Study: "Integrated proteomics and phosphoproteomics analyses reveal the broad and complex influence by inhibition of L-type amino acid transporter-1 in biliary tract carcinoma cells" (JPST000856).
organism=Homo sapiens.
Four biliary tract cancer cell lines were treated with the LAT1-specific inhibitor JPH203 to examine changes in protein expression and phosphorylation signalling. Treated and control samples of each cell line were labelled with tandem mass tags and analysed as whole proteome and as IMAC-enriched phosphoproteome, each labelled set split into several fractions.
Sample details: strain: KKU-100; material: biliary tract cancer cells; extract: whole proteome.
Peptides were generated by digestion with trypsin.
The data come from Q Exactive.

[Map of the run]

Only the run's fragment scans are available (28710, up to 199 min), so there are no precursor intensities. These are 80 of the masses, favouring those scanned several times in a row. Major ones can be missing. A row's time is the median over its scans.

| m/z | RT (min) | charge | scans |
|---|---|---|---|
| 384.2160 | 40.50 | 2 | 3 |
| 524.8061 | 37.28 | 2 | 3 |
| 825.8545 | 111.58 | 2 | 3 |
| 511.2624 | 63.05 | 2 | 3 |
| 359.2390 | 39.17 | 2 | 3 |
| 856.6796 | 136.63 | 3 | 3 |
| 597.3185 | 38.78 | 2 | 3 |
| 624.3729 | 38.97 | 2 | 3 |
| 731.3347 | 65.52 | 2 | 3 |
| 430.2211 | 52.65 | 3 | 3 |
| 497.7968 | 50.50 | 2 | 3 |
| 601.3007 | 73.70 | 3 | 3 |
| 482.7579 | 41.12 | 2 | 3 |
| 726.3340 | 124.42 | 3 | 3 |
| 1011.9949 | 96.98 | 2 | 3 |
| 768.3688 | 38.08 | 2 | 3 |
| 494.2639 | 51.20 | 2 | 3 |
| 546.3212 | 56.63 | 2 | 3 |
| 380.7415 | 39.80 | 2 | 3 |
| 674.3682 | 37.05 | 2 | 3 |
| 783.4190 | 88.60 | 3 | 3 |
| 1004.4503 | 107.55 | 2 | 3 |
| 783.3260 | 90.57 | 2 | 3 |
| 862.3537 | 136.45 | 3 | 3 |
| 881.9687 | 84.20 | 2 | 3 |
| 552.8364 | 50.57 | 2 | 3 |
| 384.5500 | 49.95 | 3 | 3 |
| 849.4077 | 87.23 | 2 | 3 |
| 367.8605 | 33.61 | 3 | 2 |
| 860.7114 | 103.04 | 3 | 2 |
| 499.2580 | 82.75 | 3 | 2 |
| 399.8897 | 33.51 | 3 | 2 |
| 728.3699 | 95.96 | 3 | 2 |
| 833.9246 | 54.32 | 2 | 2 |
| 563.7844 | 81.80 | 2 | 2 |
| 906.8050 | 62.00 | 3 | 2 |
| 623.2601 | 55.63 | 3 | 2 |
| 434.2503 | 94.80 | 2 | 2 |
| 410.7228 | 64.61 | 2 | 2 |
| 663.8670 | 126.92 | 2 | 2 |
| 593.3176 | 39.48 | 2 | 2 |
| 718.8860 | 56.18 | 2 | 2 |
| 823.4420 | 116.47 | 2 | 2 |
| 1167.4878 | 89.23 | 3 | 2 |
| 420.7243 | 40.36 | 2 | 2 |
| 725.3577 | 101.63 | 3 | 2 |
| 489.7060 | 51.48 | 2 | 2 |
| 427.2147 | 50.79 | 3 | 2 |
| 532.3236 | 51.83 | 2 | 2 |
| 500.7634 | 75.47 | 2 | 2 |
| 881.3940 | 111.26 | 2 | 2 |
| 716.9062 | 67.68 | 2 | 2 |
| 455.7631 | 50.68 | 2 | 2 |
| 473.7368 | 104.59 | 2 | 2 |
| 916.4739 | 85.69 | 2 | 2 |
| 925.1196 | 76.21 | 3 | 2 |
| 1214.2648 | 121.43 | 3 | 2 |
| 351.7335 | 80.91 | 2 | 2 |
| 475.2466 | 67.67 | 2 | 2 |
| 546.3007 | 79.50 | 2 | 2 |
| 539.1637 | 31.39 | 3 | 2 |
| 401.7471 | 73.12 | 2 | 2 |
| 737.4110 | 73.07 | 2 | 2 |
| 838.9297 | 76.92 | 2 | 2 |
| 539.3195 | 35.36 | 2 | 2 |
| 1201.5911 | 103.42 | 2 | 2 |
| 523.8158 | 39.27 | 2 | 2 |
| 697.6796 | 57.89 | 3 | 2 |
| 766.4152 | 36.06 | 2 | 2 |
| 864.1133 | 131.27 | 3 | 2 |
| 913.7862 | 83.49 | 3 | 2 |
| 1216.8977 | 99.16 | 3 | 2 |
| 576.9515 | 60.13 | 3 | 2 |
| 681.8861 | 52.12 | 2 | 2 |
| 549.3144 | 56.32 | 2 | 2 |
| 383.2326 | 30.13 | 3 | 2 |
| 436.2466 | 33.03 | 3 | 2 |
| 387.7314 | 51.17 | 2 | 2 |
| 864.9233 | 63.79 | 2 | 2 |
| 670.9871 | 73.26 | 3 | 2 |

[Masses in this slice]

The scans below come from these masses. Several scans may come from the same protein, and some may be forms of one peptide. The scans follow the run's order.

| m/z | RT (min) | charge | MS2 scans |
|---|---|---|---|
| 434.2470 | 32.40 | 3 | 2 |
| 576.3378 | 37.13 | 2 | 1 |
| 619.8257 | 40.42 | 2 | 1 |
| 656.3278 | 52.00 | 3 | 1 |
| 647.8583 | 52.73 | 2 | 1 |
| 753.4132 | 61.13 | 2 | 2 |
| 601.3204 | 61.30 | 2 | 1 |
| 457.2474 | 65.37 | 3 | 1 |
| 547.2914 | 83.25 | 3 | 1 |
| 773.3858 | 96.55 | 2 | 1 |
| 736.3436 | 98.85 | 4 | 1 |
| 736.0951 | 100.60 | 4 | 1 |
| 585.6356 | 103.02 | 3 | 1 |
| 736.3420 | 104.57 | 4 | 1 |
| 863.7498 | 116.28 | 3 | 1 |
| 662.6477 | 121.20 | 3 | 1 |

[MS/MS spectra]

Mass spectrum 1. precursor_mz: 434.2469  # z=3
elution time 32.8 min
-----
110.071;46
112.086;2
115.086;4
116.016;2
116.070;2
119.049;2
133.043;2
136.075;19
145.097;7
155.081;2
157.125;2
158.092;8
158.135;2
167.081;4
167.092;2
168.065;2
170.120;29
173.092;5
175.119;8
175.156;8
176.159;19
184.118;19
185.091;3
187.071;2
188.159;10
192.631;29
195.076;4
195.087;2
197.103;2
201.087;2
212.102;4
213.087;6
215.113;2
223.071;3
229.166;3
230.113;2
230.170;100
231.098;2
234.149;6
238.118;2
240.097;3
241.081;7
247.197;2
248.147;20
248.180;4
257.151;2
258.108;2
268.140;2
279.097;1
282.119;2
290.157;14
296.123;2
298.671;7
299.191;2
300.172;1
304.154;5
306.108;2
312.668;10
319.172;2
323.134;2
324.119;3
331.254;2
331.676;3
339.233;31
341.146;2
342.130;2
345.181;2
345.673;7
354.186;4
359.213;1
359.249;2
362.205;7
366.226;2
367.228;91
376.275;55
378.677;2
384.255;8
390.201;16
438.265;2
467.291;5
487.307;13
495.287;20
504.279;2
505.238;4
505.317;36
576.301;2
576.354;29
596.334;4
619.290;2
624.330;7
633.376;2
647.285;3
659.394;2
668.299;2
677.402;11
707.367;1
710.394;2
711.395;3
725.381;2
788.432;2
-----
What it could be:
1. [TMT6plex]-HQETAEK[TMT6plex], near certain
From: Follistatin-related protein 1 (FSTL1, Q12841)
Ion assignments: 110.071 [imm H] | 145.097 [internal TA-28] | 155.081 [internal TA-18] | 173.092 [internal TA] | 184.118 [b1^2] | 201.087 [internal AE] | 213.087 [internal ET-18] | 230.113 [internal QE-28] | 230.170 [whole tag] | 231.098 [internal ET] | 240.097 [internal QE-18] | 248.147 [b2^2] | 258.108 [internal QE] | 304.154 [b3-17^2] | 312.668 [b3^2] | 339.233 [a1] | 354.186 [b4-18^2] | 359.249 [y1-17] | 367.228 [b1] | 376.275 [y1] | 390.201 [b5-17^2] | 467.291 [a2] | 487.307 [y2-18] | 495.287 [b2] | 505.317 [y2] | 576.354 [y3] | 596.334 [a3] | 624.330 [b3] | 659.394 [y4-18] | 677.402 [y4] | 707.367 [b4-18] | 725.381 [b4] | 788.432 [y5-18]

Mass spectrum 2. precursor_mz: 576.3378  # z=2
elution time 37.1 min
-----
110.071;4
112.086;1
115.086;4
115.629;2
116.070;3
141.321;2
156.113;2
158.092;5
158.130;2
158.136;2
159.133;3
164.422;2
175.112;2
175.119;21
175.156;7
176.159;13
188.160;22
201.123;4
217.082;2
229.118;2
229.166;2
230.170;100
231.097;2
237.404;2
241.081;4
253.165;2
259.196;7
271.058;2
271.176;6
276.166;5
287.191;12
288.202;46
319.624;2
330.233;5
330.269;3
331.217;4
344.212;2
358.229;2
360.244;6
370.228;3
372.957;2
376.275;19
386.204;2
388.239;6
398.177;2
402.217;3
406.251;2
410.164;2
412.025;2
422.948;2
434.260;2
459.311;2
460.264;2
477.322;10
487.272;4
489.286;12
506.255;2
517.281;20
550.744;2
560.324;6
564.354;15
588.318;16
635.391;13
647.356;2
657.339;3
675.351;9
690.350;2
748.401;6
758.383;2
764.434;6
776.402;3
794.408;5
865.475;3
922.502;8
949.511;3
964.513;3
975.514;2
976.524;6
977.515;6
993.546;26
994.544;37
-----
What it could be:
1. [TMT6plex]-GTEASTK[TMT6plex], near certain
From: CDK5 regulatory subunit-associated protein 3 (CDK5RAP3, Q96JB5)
Ion assignments: 230.170 [whole tag] | 259.196 [a1] | 287.191 [b1] | 360.244 [a2] | 370.228 [b2-18] | 376.275 [y1] | 388.239 [b2] | 459.311 [y2-18] | 477.322 [y2] | 489.286 [a3] | 517.281 [b3] | 560.324 [a4] | 564.354 [y3] | 588.318 [b4] | 635.391 [y4] | 647.356 [a5] | 657.339 [b5-18] | 675.351 [b5] | 748.401 [a6] | 758.383 [b6-18] | 764.434 [y5] | 776.402 [b6] | 865.475 [y6]

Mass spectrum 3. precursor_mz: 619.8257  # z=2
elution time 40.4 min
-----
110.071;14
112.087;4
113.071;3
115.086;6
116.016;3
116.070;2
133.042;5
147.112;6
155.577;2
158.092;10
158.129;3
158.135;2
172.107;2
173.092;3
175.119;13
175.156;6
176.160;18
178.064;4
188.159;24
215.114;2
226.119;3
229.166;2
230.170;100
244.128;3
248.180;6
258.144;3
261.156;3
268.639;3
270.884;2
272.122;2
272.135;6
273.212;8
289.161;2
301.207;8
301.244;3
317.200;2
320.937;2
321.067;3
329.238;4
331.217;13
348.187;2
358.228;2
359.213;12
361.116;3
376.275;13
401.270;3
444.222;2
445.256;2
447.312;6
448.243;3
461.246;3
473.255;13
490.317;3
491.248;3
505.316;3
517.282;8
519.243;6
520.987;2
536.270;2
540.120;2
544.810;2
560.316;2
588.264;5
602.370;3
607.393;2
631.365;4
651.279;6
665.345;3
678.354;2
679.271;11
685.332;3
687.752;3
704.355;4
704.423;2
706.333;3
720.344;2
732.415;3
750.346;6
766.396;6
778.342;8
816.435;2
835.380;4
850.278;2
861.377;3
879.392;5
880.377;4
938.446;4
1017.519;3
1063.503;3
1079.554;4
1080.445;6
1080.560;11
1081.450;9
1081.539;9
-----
What it could be:
1. [TMT6plex]-AGDTC[Carbamidomethyl]EK[TMT6plex], very likely
From: Serine incorporator 5 (SERINC5, Q86VE9)
Ion assignments: 133.042 [imm C(cam)] | 230.170 [whole tag] | 273.212 [a1] | 301.207 [b1] | 358.228 [b2] | 376.275 [y1] | 445.256 [a3] | 473.255 [b3] | 505.316 [y2] | 665.345 [y3] | 766.396 [y4] | 938.446 [y6]
Further peaks fit a co-eluting peptide: [TMT6plex]-EC[Carbamidomethyl]C[Carbamidomethyl]VTAGGR, charge 2, m/z 619.79; its peaks: 175.119 [y1] | 289.161 [y3] | 461.246 [y5] | 519.243 [b2] | 560.316 [y6] | 679.271 [b3] | 720.344 [y7] | 778.342 [b4] | 879.392 [b5] | 880.377 [y8]

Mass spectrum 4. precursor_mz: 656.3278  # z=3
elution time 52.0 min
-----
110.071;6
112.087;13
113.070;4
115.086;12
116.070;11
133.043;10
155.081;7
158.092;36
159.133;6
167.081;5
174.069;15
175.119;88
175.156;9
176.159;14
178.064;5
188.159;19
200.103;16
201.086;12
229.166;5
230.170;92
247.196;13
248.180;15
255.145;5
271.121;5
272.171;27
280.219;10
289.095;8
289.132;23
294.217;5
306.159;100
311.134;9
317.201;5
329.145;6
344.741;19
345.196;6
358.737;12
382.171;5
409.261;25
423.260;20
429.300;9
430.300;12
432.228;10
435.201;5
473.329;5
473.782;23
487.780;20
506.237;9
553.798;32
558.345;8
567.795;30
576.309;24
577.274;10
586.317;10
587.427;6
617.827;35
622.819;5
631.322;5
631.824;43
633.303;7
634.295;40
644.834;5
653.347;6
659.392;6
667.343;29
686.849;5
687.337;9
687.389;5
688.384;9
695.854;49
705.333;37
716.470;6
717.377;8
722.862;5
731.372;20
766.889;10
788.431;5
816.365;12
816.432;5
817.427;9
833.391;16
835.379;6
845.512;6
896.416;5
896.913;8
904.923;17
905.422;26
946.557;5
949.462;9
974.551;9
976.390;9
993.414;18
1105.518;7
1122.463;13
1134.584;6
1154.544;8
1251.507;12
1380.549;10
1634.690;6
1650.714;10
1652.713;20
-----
What it could be:
1. [TMT6plex]-K[TMT6plex]EEEC[Carbamidomethyl]QAGAAEMR, near certain
From: CDK5 regulatory subunit-associated protein 3 (CDK5RAP3, Q96JB5)
Ion assignments: 112.087 [imm R-17] | 133.043 [imm C(cam)] | 158.092 [y1-17] | 175.119 [y1] | 200.103 [internal QA] | 201.086 [internal AE] | 230.170 [whole tag] | 289.095 [internal C[Carbamidomethyl]Q] | 289.132 [y2-17] | 294.217 [b1^2] | 306.159 [y2] | 329.145 [internal GAAE] | 358.737 [b2^2] | 423.260 [b3^2] | 435.201 [y3] | 487.780 [b4^2] | 506.237 [y4] | 567.795 [b5^2] | 577.274 [y5] | 587.427 [b1] | 622.819 [b6-18^2] | 631.824 [b6^2] | 634.295 [y6] | 667.343 [b7^2] | 686.849 [b8-18^2] | 695.854 [b8^2] | 705.333 [y7] | 716.470 [b2] | 722.862 [b9-17^2] | 731.372 [b9^2] | 766.889 [b10^2] | 816.365 [y8-17] | 833.391 [y8] | 845.512 [b3] | 946.557 [a4] | 974.551 [b4] | 976.390 [y9-17] | 993.414 [y9] | 1122.463 [y10] | 1134.584 [b5] | 1251.507 [y11] | 1380.549 [y12]

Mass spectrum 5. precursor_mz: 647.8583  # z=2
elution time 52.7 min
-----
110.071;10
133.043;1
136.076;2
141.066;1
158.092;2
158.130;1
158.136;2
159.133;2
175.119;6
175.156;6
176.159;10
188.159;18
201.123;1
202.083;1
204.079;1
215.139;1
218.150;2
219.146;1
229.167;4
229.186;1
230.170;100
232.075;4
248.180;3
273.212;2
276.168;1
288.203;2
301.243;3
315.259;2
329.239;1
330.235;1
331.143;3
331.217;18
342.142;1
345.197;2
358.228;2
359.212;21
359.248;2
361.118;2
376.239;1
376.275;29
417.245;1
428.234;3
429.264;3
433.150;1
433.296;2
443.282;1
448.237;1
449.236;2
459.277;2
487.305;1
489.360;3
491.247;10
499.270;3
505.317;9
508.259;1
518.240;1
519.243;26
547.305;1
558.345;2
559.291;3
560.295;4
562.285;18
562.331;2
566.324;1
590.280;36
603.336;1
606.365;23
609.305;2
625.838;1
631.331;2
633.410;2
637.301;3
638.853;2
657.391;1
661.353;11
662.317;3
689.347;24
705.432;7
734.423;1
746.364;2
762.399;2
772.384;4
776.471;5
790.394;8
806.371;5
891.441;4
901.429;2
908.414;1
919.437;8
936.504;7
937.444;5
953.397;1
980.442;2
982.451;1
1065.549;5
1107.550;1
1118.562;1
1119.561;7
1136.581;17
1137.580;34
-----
What it could be:
1. [TMT6plex]-EC[Carbamidomethyl]AVTEK[TMT6plex], near certain
From: Follistatin-related protein 1 (FSTL1, Q12841)
Ion assignments: 133.043 [imm C(cam)] | 201.123 [internal VT] | 204.079 [internal C[Carbamidomethyl]A-28] | 230.170 [whole tag] | 232.075 [internal C[Carbamidomethyl]A] | 331.143 [internal C[Carbamidomethyl]AV] | 331.217 [a1] | 359.212 [b1] | 359.248 [y1-17] | 376.275 [y1] | 487.305 [y2-18] | 491.247 [a2] | 505.317 [y2] | 519.243 [b2] | 562.285 [a3] | 590.280 [b3] | 606.365 [y3] | 638.853 [precursor-18^2] | 661.353 [a4] | 689.347 [b4] | 705.432 [y4] | 762.399 [a5] | 772.384 [b5-18] | 776.471 [y5] | 790.394 [b5] | 891.441 [a6] | 901.429 [b6-18] | 919.437 [b6] | 936.504 [y6]

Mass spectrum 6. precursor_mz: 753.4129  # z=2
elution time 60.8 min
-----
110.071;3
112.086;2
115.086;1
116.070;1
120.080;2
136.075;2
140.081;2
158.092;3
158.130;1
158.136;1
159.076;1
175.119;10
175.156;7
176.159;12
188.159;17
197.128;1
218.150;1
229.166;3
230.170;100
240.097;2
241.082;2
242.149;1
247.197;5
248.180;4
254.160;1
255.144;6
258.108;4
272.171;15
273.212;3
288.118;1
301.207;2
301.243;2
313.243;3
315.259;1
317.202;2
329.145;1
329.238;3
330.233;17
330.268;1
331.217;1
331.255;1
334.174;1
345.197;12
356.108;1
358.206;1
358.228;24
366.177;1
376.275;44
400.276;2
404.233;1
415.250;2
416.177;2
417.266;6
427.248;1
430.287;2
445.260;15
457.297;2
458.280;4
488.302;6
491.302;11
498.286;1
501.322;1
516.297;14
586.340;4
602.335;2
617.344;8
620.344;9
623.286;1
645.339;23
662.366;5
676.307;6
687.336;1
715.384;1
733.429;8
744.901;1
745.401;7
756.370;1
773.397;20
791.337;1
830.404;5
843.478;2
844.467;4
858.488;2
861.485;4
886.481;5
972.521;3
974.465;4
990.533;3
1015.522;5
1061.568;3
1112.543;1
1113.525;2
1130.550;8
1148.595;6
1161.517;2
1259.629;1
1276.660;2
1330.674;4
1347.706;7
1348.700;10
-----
What it could be:
1. [TMT6plex]-QSAEQLEDK[TMT6plex], near certain
From: Phosphoacetylglucosamine mutase (PGM3, O95394)
Ion assignments: 159.076 [internal SA] | 230.170 [whole tag] | 240.097 [internal EQ-18] | 242.149 [internal QL] | 258.108 [internal EQ] | 288.118 [internal SAE] | 329.145 [internal AEQ] | 330.233 [a1] | 358.228 [b1] | 376.275 [y1] | 416.177 [internal SAEQ] | 417.266 [a2] | 427.248 [b2-18] | 445.260 [b2] | 488.302 [a3] | 491.302 [y2] | 498.286 [b3-18] | 516.297 [b3] | 602.335 [y3-18] | 617.344 [a4] | 620.344 [y3] | 645.339 [b4] | 733.429 [y4] | 744.901 [precursor-17^2] | 745.401 [a5] | 756.370 [b5-17] | 773.397 [b5] | 843.478 [y5-18] | 844.467 [y5-17] | 858.488 [a6] | 861.485 [y5] | 886.481 [b6] | 972.521 [y6-18] | 990.533 [y6] | 1015.522 [b7] | 1061.568 [y7] | 1112.543 [b8-18] | 1113.525 [b8-17] | 1130.550 [b8] | 1148.595 [y8]

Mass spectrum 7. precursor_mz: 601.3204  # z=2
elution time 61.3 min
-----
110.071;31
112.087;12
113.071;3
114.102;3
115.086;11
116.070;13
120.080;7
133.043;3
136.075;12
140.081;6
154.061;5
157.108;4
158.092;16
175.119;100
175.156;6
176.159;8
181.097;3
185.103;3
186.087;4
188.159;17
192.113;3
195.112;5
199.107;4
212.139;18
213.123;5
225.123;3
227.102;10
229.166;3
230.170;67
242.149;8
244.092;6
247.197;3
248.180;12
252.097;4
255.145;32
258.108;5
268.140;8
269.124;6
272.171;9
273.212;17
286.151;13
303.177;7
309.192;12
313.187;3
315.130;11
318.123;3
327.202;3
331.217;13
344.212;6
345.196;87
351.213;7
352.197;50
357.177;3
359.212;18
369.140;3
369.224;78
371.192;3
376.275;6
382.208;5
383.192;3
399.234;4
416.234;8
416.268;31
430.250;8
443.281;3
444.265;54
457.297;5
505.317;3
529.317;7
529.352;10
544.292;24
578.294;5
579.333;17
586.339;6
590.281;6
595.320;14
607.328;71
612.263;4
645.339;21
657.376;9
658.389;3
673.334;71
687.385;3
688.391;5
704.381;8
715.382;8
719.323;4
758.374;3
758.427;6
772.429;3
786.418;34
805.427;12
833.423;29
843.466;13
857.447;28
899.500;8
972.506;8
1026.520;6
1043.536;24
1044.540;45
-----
What it could be:
1. [TMT6plex]-DVYPEPPR, very likely
From: NADH dehydrogenase [ubiquinone] 1 beta subcomplex subunit 10 (NDUFB10, O96000)
Ion assignments: 112.087 [imm R-17] | 136.075 [imm Y] | 157.108 [y1-18] | 158.092 [y1-17] | 175.119 [y1] | 195.112 [internal PP] | 199.107 [internal PE-28] | 227.102 [internal PE] | 230.170 [whole tag] | 255.145 [y2-17] | 272.171 [y2] | 345.196 [b1] | 351.213 [y3-18] | 352.197 [y3-17] | 369.224 [y3] | 416.268 [a2] | 444.265 [b2] | 578.294 [y5-17] | 579.333 [a3] | 595.320 [y5] | 607.328 [b3] | 704.381 [b4] | 805.427 [a5] | 833.423 [b5] | 857.447 [y7]
Further peaks fit a co-eluting peptide: [TMT6plex]-EANEILQR, charge 2, m/z 601.34; its peaks: 303.177 [y2] | 430.250 [b2] | 544.292 [b3] | 658.389 [y5] | 673.334 [b4] | 772.429 [y6] | 786.418 [b5] | 843.466 [y7] | 899.500 [b6]

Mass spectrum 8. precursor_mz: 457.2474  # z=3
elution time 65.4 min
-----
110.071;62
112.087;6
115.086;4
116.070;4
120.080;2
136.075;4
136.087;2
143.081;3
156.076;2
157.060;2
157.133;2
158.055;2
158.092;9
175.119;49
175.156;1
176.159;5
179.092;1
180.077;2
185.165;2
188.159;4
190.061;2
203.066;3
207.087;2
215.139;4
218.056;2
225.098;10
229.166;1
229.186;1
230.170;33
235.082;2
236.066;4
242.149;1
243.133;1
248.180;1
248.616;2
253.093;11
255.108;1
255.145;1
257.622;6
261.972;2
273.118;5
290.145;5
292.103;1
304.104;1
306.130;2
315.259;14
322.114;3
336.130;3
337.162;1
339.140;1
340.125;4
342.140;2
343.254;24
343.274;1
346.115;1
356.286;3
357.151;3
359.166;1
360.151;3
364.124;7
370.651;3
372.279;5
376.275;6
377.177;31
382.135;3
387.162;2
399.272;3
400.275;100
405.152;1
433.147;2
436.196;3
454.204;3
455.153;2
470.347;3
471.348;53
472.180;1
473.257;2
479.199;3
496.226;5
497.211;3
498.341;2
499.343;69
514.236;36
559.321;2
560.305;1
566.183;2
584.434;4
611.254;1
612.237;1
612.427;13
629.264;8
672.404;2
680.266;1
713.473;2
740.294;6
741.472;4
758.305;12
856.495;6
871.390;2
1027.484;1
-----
What it could be:
1. [TMT6plex]-LGVIEDHSN[Deamidated]R, near certain
From: Endoplasmin (HSP90B1, P14625) (or a close relative)
Ion assignments: 110.071 [imm H] | 112.087 [imm R-17] | 158.092 [y1-17] | 175.119 [y1] | 203.066 [internal SN[Deamidated]] | 207.087 [internal HS-18] | 215.139 [internal IE-28] | 225.098 [internal HS] | 230.170 [whole tag] | 243.133 [internal IE] | 248.616 [y4-18^2] | 253.093 [internal DH] | 257.622 [y4^2] | 273.118 [y2-17] | 290.145 [y2] | 306.130 [y5-18^2] | 315.259 [a1] | 322.114 [internal DHS-18] | 340.125 [internal DHS] | 343.254 [b1] | 359.166 [y3-18] | 360.151 [y3-17] | 364.124 [internal EDH-18] | 370.651 [y6-18^2] | 372.279 [a2] | 377.177 [y3] | 382.135 [internal EDH] | 400.275 [b2] | 436.196 [y7^2] | 455.153 [internal DHSN[Deamidated]] | 471.348 [a3] | 496.226 [y4-18] | 497.211 [y4-17] | 499.343 [b3] | 514.236 [y4] | 584.434 [a4] | 611.254 [y5-18] | 612.237 [y5-17] | 612.427 [b4] | 629.264 [y5] | 713.473 [a5] | 740.294 [y6-18] | 741.472 [b5] | 758.305 [y6] | 856.495 [b6] | 871.390 [y7] | 1027.484 [y9]

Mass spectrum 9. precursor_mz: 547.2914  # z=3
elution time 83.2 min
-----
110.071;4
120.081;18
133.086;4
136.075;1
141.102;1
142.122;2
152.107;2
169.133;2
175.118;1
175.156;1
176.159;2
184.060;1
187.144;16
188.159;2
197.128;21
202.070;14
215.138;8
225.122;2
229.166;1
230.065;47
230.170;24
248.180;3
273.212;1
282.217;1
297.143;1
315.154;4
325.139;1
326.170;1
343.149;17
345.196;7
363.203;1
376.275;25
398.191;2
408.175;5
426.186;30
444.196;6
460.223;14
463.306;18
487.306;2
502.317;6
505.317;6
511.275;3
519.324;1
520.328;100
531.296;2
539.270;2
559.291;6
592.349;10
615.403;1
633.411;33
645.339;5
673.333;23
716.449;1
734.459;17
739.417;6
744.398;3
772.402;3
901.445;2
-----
What it could be:
1. [TMT6plex]-N[Deamidated]DVNVEFSEK[TMT6plex], near certain
From: Protein SGT1 homolog (SUGT1, Q9Y2Z0)
Ion assignments: 120.081 [imm F] | 230.170 [whole tag] | 345.196 [b1] | 376.275 [y1] | 460.223 [b2] | 487.306 [y2-18] | 505.317 [y2] | 531.296 [a3] | 559.291 [b3] | 592.349 [y3] | 645.339 [a4] | 673.333 [b4] | 739.417 [y4] | 772.402 [b5] | 901.445 [b6]

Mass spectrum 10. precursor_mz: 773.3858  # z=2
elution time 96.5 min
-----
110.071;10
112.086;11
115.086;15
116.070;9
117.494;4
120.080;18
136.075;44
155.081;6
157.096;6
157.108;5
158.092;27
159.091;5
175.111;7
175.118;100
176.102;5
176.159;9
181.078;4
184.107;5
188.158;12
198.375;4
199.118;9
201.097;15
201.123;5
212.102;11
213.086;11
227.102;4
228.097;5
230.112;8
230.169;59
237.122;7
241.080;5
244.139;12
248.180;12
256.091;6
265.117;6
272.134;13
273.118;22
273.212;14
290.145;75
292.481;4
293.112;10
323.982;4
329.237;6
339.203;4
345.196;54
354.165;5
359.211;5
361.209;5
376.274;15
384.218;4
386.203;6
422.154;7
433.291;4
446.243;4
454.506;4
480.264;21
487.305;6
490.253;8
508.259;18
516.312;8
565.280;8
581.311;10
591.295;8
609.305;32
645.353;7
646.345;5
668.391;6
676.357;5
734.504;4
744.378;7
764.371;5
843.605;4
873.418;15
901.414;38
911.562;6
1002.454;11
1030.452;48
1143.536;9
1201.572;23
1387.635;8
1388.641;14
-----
What it could be:
1. [TMT6plex]-DYTYEELLN[Deamidated]R, near certain
From: Eukaryotic translation initiation factor 2 subunit 2 (EIF2S2, P20042)
Ion assignments: 112.086 [imm R-17] | 136.075 [imm Y] | 157.108 [y1-18] | 158.092 [y1-17] | 175.118 [y1] | 230.169 [whole tag] | 237.122 [internal YT-28] | 265.117 [internal YT] | 272.134 [y2-18] | 273.118 [y2-17] | 290.145 [y2] | 293.112 [internal YE] | 345.196 [b1] | 386.203 [y3-17] | 422.154 [internal YEE] | 480.264 [a2] | 490.253 [b2-18] | 508.259 [b2] | 516.312 [y4] | 581.311 [a3] | 591.295 [b3-18] | 609.305 [b3] | 645.353 [y5] | 764.371 [precursor-18^2] | 873.418 [a5] | 901.414 [b5] | 1002.454 [a6] | 1030.452 [b6] | 1143.536 [b7] | 1201.572 [y9]

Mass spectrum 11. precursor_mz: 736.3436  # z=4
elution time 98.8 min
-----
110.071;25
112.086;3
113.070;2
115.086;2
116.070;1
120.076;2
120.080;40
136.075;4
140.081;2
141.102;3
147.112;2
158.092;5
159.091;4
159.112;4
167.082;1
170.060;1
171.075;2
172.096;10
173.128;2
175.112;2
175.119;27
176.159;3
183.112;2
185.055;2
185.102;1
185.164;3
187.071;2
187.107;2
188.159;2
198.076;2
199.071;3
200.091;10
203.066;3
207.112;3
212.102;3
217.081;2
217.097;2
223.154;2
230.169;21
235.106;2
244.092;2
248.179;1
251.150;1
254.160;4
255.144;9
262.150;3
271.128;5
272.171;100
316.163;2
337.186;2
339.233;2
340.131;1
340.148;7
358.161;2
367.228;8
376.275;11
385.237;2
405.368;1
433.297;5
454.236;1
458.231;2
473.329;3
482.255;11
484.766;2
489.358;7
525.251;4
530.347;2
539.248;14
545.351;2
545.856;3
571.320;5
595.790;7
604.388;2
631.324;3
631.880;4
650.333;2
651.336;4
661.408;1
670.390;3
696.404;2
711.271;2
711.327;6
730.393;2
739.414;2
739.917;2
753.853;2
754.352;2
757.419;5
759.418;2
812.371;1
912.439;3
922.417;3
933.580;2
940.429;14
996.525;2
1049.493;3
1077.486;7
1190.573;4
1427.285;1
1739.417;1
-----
What it could be:
1. [TMT6plex]-HN[Deamidated]NDTQHIWESDSNEFSVIADPR as its M+1 isotope, very likely
From: Endoplasmin (HSP90B1, P14625)
Ion assignments: 110.071 [imm H] | 112.086 [imm R-17] | 120.080 [imm F] | 158.092 [y1-17] | 159.091 [imm W] | 159.112 [internal SV-28] | 175.119 [y1] | 185.055 [internal SD-18] | 187.071 [internal AD] | 187.107 [internal SV] | 199.071 [internal DT-18] | 203.066 [internal SD] | 207.112 [internal FS-28] | 217.081 [internal DT] | 217.097 [internal FS-18] | 223.154 [internal HI-28] | 230.169 [whole tag] | 235.106 [internal FS] | 244.092 [internal NE] | 251.150 [internal HI] | 254.160 [y2-18] | 255.144 [y2-17] | 272.171 [y2] | 339.233 [a1] | 367.228 [b1] | 458.231 [y4] | 482.255 [b2] | 539.248 [b7^2] | 571.320 [y5] | 595.790 [b8^2] | 670.390 [y6] | 711.327 [b4] | 739.414 [y7-18] | 757.419 [y7] | 812.371 [b5] | 912.439 [a6] | 922.417 [b6-18] | 940.429 [b6] | 1049.493 [a7] | 1077.486 [b7] | 1190.573 [b8]

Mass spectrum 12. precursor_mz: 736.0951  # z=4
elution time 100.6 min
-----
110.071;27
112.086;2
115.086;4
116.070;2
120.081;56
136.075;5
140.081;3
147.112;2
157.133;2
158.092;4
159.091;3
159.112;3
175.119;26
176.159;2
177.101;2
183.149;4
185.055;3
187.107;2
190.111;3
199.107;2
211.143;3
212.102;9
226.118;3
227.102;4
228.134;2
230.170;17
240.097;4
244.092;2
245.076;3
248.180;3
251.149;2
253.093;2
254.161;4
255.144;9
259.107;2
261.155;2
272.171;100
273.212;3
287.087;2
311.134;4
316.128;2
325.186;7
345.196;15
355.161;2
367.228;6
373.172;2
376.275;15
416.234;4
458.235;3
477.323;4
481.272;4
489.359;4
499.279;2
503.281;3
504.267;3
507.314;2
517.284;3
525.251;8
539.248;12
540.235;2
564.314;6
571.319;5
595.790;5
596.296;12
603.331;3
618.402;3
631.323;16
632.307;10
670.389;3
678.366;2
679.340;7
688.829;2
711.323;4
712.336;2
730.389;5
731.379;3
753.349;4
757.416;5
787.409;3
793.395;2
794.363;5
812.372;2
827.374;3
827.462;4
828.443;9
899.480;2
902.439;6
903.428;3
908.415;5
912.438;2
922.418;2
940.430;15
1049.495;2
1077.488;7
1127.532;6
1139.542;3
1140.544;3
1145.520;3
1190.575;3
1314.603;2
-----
What it could be:
1. [TMT6plex]-HNN[Deamidated]DTQHIWESDSNEFSVIADPR, very likely
From: Endoplasmin (HSP90B1, P14625)
Ion assignments: 110.071 [imm H] | 112.086 [imm R-17] | 120.081 [imm F] | 158.092 [y1-17] | 159.091 [imm W] | 159.112 [internal SV-28] | 175.119 [y1] | 187.107 [internal SV] | 230.170 [whole tag] | 244.092 [internal NE] | 251.149 [internal HI] | 254.161 [y2-18] | 255.144 [y2-17] | 272.171 [y2] | 316.128 [internal WE] | 367.228 [b1] | 458.235 [y4] | 481.272 [b2] | 539.248 [b7^2] | 571.319 [y5] | 595.790 [b8^2] | 596.296 [b3] | 670.389 [y6] | 688.829 [b9^2] | 711.323 [b4] | 753.349 [b10^2] | 757.416 [y7] | 794.363 [b5-18] | 812.372 [b5] | 912.438 [a6] | 922.418 [b6-18] | 940.430 [b6] | 1049.495 [a7] | 1077.488 [b7] | 1190.575 [b8]

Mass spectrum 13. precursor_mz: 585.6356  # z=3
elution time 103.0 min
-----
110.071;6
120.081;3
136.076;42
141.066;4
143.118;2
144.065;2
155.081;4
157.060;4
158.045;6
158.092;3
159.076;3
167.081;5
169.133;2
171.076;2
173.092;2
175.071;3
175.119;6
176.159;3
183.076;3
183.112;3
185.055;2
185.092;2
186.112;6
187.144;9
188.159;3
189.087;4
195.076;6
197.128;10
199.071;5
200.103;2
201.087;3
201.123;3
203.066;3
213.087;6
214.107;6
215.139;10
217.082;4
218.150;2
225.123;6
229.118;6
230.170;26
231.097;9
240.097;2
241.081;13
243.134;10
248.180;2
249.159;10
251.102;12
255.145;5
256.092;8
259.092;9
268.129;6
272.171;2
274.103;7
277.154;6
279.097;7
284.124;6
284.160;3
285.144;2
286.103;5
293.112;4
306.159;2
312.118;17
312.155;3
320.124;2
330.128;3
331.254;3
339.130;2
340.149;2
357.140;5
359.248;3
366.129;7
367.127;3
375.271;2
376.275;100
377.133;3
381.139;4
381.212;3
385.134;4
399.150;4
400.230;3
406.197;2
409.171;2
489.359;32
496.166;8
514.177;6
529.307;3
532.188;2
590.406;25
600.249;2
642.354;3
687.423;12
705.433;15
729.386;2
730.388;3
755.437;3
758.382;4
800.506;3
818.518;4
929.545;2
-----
What it could be:
1. EEASDYLELDTIK[TMT6plex], near certain
From: Endoplasmin (HSP90B1, P14625)
Ion assignments: 136.076 [imm Y] | 141.066 [internal AS-18] | 159.076 [internal AS] | 173.092 [internal EA-28] | 175.071 [internal SD-28] | 183.076 [internal EA-18] | 185.055 [internal SD-18] | 187.144 [internal TI-28] | 189.087 [internal DT-28] | 197.128 [internal TI-18] | 199.071 [internal DT-18] | 201.087 [internal EA] | 201.123 [internal LD-28] | 203.066 [internal SD] | 215.139 [internal TI] | 217.082 [internal DT] | 225.123 [internal LE-18] | 229.118 [internal LD] | 230.170 [whole tag] | 231.097 [a2] | 241.081 [b2-18] | 243.134 [internal LE] | 249.159 [internal YL-28] | 251.102 [internal DY-28] | 256.092 [internal ASD-18] | 259.092 [b2] | 274.103 [internal ASD] | 277.154 [internal YL] | 279.097 [internal DY] | 312.118 [b3-18] | 330.128 [b3] | 359.248 [y1-17] | 366.129 [internal SDY] | 376.275 [y1] | 399.150 [b4-18] | 406.197 [internal YLE] | 489.359 [y2] | 514.177 [b5-18] | 532.188 [b5] | 590.406 [y3] | 687.423 [y4-18] | 705.433 [y4] | 800.506 [y5-18] | 818.518 [y5] | 929.545 [y6-18]

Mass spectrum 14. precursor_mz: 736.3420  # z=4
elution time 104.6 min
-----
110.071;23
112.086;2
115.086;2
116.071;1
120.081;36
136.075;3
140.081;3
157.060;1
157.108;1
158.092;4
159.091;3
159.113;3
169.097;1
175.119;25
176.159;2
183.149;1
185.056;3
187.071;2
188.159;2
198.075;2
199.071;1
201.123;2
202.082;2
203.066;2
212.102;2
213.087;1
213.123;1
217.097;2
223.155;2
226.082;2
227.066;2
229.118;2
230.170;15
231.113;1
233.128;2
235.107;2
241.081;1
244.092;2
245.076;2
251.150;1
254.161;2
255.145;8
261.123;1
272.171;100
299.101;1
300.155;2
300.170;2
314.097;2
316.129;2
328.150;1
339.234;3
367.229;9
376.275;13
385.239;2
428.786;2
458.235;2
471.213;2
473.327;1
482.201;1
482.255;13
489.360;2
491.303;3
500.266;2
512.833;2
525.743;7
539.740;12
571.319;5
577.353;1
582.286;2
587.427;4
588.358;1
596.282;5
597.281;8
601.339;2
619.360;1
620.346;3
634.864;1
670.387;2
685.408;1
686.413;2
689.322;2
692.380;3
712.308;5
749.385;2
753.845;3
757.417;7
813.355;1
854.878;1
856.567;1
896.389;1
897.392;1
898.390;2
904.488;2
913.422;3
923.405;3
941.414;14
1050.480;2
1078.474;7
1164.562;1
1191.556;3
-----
Compared with scan 12, this peptide measures about 0.99 Da heavier. Shared peaks include that scan's b1, y1, y2, y4, y5, y6 and y7. Moved by the same mass: that scan's b2 to 482.255, b3 to 597.281, b4 to 712.308, b5 to 813.355, b6 to 941.414.
What it could be:
1. [TMT6plex]-HN[Deamidated]N[Deamidated]DTQHIWESDSNEFSVIADPR, near certain
From: Endoplasmin (HSP90B1, P14625)
Ion assignments: 110.071 [imm H] | 112.086 [imm R-17] | 120.081 [imm F] | 157.108 [y1-18] | 158.092 [y1-17] | 159.091 [imm W] | 175.119 [y1] | 185.056 [internal SD-18] | 187.071 [internal AD] | 202.082 [internal SN] | 203.066 [internal SD] | 213.087 [internal DP] | 217.097 [internal FS-18] | 223.155 [internal HI-28] | 226.082 [internal NE-18] | 230.170 [whole tag] | 235.107 [internal FS] | 244.092 [internal NE] | 251.150 [internal HI] | 254.161 [y2-18] | 255.145 [y2-17] | 272.171 [y2] | 300.155 [internal IAD] | 300.170 [internal IW] | 316.129 [internal WE] | 339.234 [a1] | 367.229 [b1] | 458.235 [y4] | 471.213 [b6^2] | 482.201 [internal DTQH] | 482.255 [b2] | 539.740 [b7^2] | 571.319 [y5] | 596.282 [b8^2] | 597.281 [b3] | 670.387 [y6] | 689.322 [b9^2] | 712.308 [b4] | 753.845 [b10^2] | 757.417 [y7] | 813.355 [b5] | 854.878 [b12^2] | 898.390 [b13^2] | 904.488 [y8] | 913.422 [a6] | 923.405 [b22^3] | 941.414 [b6] | 1050.480 [a7] | 1078.474 [b7] | 1191.556 [b8]

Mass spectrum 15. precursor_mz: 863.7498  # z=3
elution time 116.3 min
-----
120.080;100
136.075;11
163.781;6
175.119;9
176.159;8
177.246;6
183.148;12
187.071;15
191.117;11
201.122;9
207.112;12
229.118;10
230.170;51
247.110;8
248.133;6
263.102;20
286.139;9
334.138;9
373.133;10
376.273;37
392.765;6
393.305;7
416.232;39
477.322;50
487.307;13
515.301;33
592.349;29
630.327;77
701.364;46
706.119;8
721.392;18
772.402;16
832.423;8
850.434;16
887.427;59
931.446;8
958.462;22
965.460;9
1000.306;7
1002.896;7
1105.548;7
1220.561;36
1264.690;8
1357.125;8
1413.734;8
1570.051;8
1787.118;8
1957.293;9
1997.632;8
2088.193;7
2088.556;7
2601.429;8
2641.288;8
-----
What it could be:
1. [TMT6plex]-GEVN[Deamidated]AADAFDIGSFDEEDTK[TMT6plex], near certain
From: Beta-adrenergic receptor kinase 1 (GRK2, P25098) (or a close relative)
Ion assignments: 120.080 [imm F] | 187.071 [internal N[Deamidated]A] | 201.122 [internal EV-28] | 229.118 [internal EV] | 230.170 [whole tag] | 263.102 [internal FD] | 286.139 [internal VN[Deamidated]A] | 334.138 [internal DAF] | 373.133 [internal N[Deamidated]AAD] | 376.273 [y1] | 416.232 [b2] | 477.322 [y2] | 487.307 [a3] | 515.301 [b3] | 592.349 [y3] | 630.327 [b4] | 701.364 [b5] | 721.392 [y4] | 772.402 [b6] | 832.423 [y5-18] | 850.434 [y5] | 887.427 [b7] | 958.462 [b8] | 965.460 [y6] | 1220.561 [b10]

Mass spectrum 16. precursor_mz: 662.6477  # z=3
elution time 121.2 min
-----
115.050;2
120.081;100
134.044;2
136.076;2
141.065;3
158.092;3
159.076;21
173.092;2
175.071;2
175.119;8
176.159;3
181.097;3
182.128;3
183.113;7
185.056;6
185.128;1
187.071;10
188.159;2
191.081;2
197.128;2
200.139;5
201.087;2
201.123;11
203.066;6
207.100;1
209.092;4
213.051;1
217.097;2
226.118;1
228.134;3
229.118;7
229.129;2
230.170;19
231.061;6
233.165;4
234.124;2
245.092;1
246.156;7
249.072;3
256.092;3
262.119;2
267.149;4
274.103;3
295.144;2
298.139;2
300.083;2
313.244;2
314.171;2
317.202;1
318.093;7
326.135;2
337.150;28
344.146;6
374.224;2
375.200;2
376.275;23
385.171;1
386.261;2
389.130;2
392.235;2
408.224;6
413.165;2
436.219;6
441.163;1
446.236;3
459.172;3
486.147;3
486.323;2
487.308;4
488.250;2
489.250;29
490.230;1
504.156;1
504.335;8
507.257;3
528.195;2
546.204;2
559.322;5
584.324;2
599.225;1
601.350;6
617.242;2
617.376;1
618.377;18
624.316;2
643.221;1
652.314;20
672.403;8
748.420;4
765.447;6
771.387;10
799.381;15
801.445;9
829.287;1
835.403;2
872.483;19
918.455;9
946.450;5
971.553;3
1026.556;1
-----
What it could be:
1. DASDDLDDLNFFNQK[TMT6plex], near certain
From: Eukaryotic translation initiation factor 2 subunit 2 (EIF2S2, P20042)
Ion assignments: 120.081 [imm F] | 159.076 [a2] | 187.071 [b2] | 230.170 [whole tag] | 256.092 [b3-18] | 274.103 [b3] | 300.083 [internal SDD-18] | 318.093 [internal SDD] | 344.146 [internal DDL] | 375.200 [internal LNF] | 376.275 [y1] | 389.130 [b4] | 459.172 [internal DDLD] | 486.147 [b5-18] | 486.323 [y2-18] | 487.308 [y2-17] | 490.230 [internal DLNF] | 504.156 [b5] | 504.335 [y2] | 599.225 [b6-18] | 601.350 [y3-17] | 617.242 [b6] | 618.377 [y3] | 748.420 [y4-17] | 765.447 [y4] | 829.287 [b8-18] | 1026.556 [y6]

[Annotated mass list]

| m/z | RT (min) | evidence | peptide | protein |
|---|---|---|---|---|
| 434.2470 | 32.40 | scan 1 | [TMT6plex]-HQETAEK[TMT6plex] | FSTL1 |
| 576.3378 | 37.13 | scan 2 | [TMT6plex]-GTEASTK[TMT6plex] | CDK5RAP3 |
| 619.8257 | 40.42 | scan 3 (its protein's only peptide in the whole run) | [TMT6plex]-AGDTC[Carbamidomethyl]EK[TMT6plex] | SERINC5 (rests on one peptide) |
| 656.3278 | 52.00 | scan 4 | [TMT6plex]-K[TMT6plex]EEEC[Carbamidomethyl]QAGAAEMR | CDK5RAP3 |
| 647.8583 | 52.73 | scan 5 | [TMT6plex]-EC[Carbamidomethyl]AVTEK[TMT6plex] | FSTL1 |
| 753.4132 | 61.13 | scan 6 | [TMT6plex]-QSAEQLEDK[TMT6plex] | PGM3 |
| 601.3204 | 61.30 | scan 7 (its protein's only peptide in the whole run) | [TMT6plex]-DVYPEPPR | NDUFB10 (rests on one peptide) |
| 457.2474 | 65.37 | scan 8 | [TMT6plex]-LGVIEDHSN[Deamidated]R | HSP90B1 (or a close relative) |
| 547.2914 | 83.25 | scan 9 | [TMT6plex]-N[Deamidated]DVNVEFSEK[TMT6plex] | SUGT1 |
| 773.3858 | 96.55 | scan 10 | [TMT6plex]-DYTYEELLN[Deamidated]R | EIF2S2 |
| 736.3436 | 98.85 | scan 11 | [TMT6plex]-HN[Deamidated]NDTQHIWESDSNEFSVIADPR as its M+1 isotope | HSP90B1 |
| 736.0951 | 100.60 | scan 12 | [TMT6plex]-HNN[Deamidated]DTQHIWESDSNEFSVIADPR | HSP90B1 |
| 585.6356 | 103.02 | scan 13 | EEASDYLELDTIK[TMT6plex] | HSP90B1 |
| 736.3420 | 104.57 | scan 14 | [TMT6plex]-HN[Deamidated]N[Deamidated]DTQHIWESDSNEFSVIADPR | HSP90B1 |
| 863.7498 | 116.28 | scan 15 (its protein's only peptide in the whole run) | [TMT6plex]-GEVN[Deamidated]AADAFDIGSFDEEDTK[TMT6plex] | GRK2 (or a close relative) (rests on one peptide) |
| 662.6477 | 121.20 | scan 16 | DASDDLDDLNFFNQK[TMT6plex] | EIF2S2 |

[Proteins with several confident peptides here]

- Scans 1 and 5: 2 peptides of Follistatin-related protein 1 (FSTL1, Q12841). These scans cover residues 41-47 and 293-299 of its 308 residues.
- Scans 2 and 4: 2 peptides of CDK5 regulatory subunit-associated protein 3 (CDK5RAP3, Q96JB5). These scans cover residues 77-83 and 146-158 of its 506 residues.
- Scans 8, 11, 12, 13 and 14: 3 peptides of Endoplasmin (HSP90B1, P14625). These scans cover residues 215-237, 253-265 and 494-503 of its 803 residues. 1 of the peptides could also come from a close relative.
- Scans 10 and 16: 2 peptides of Eukaryotic translation initiation factor 2 subunit 2 (EIF2S2, P20042). These scans cover residues 65-79 and 173-182 of its 333 residues.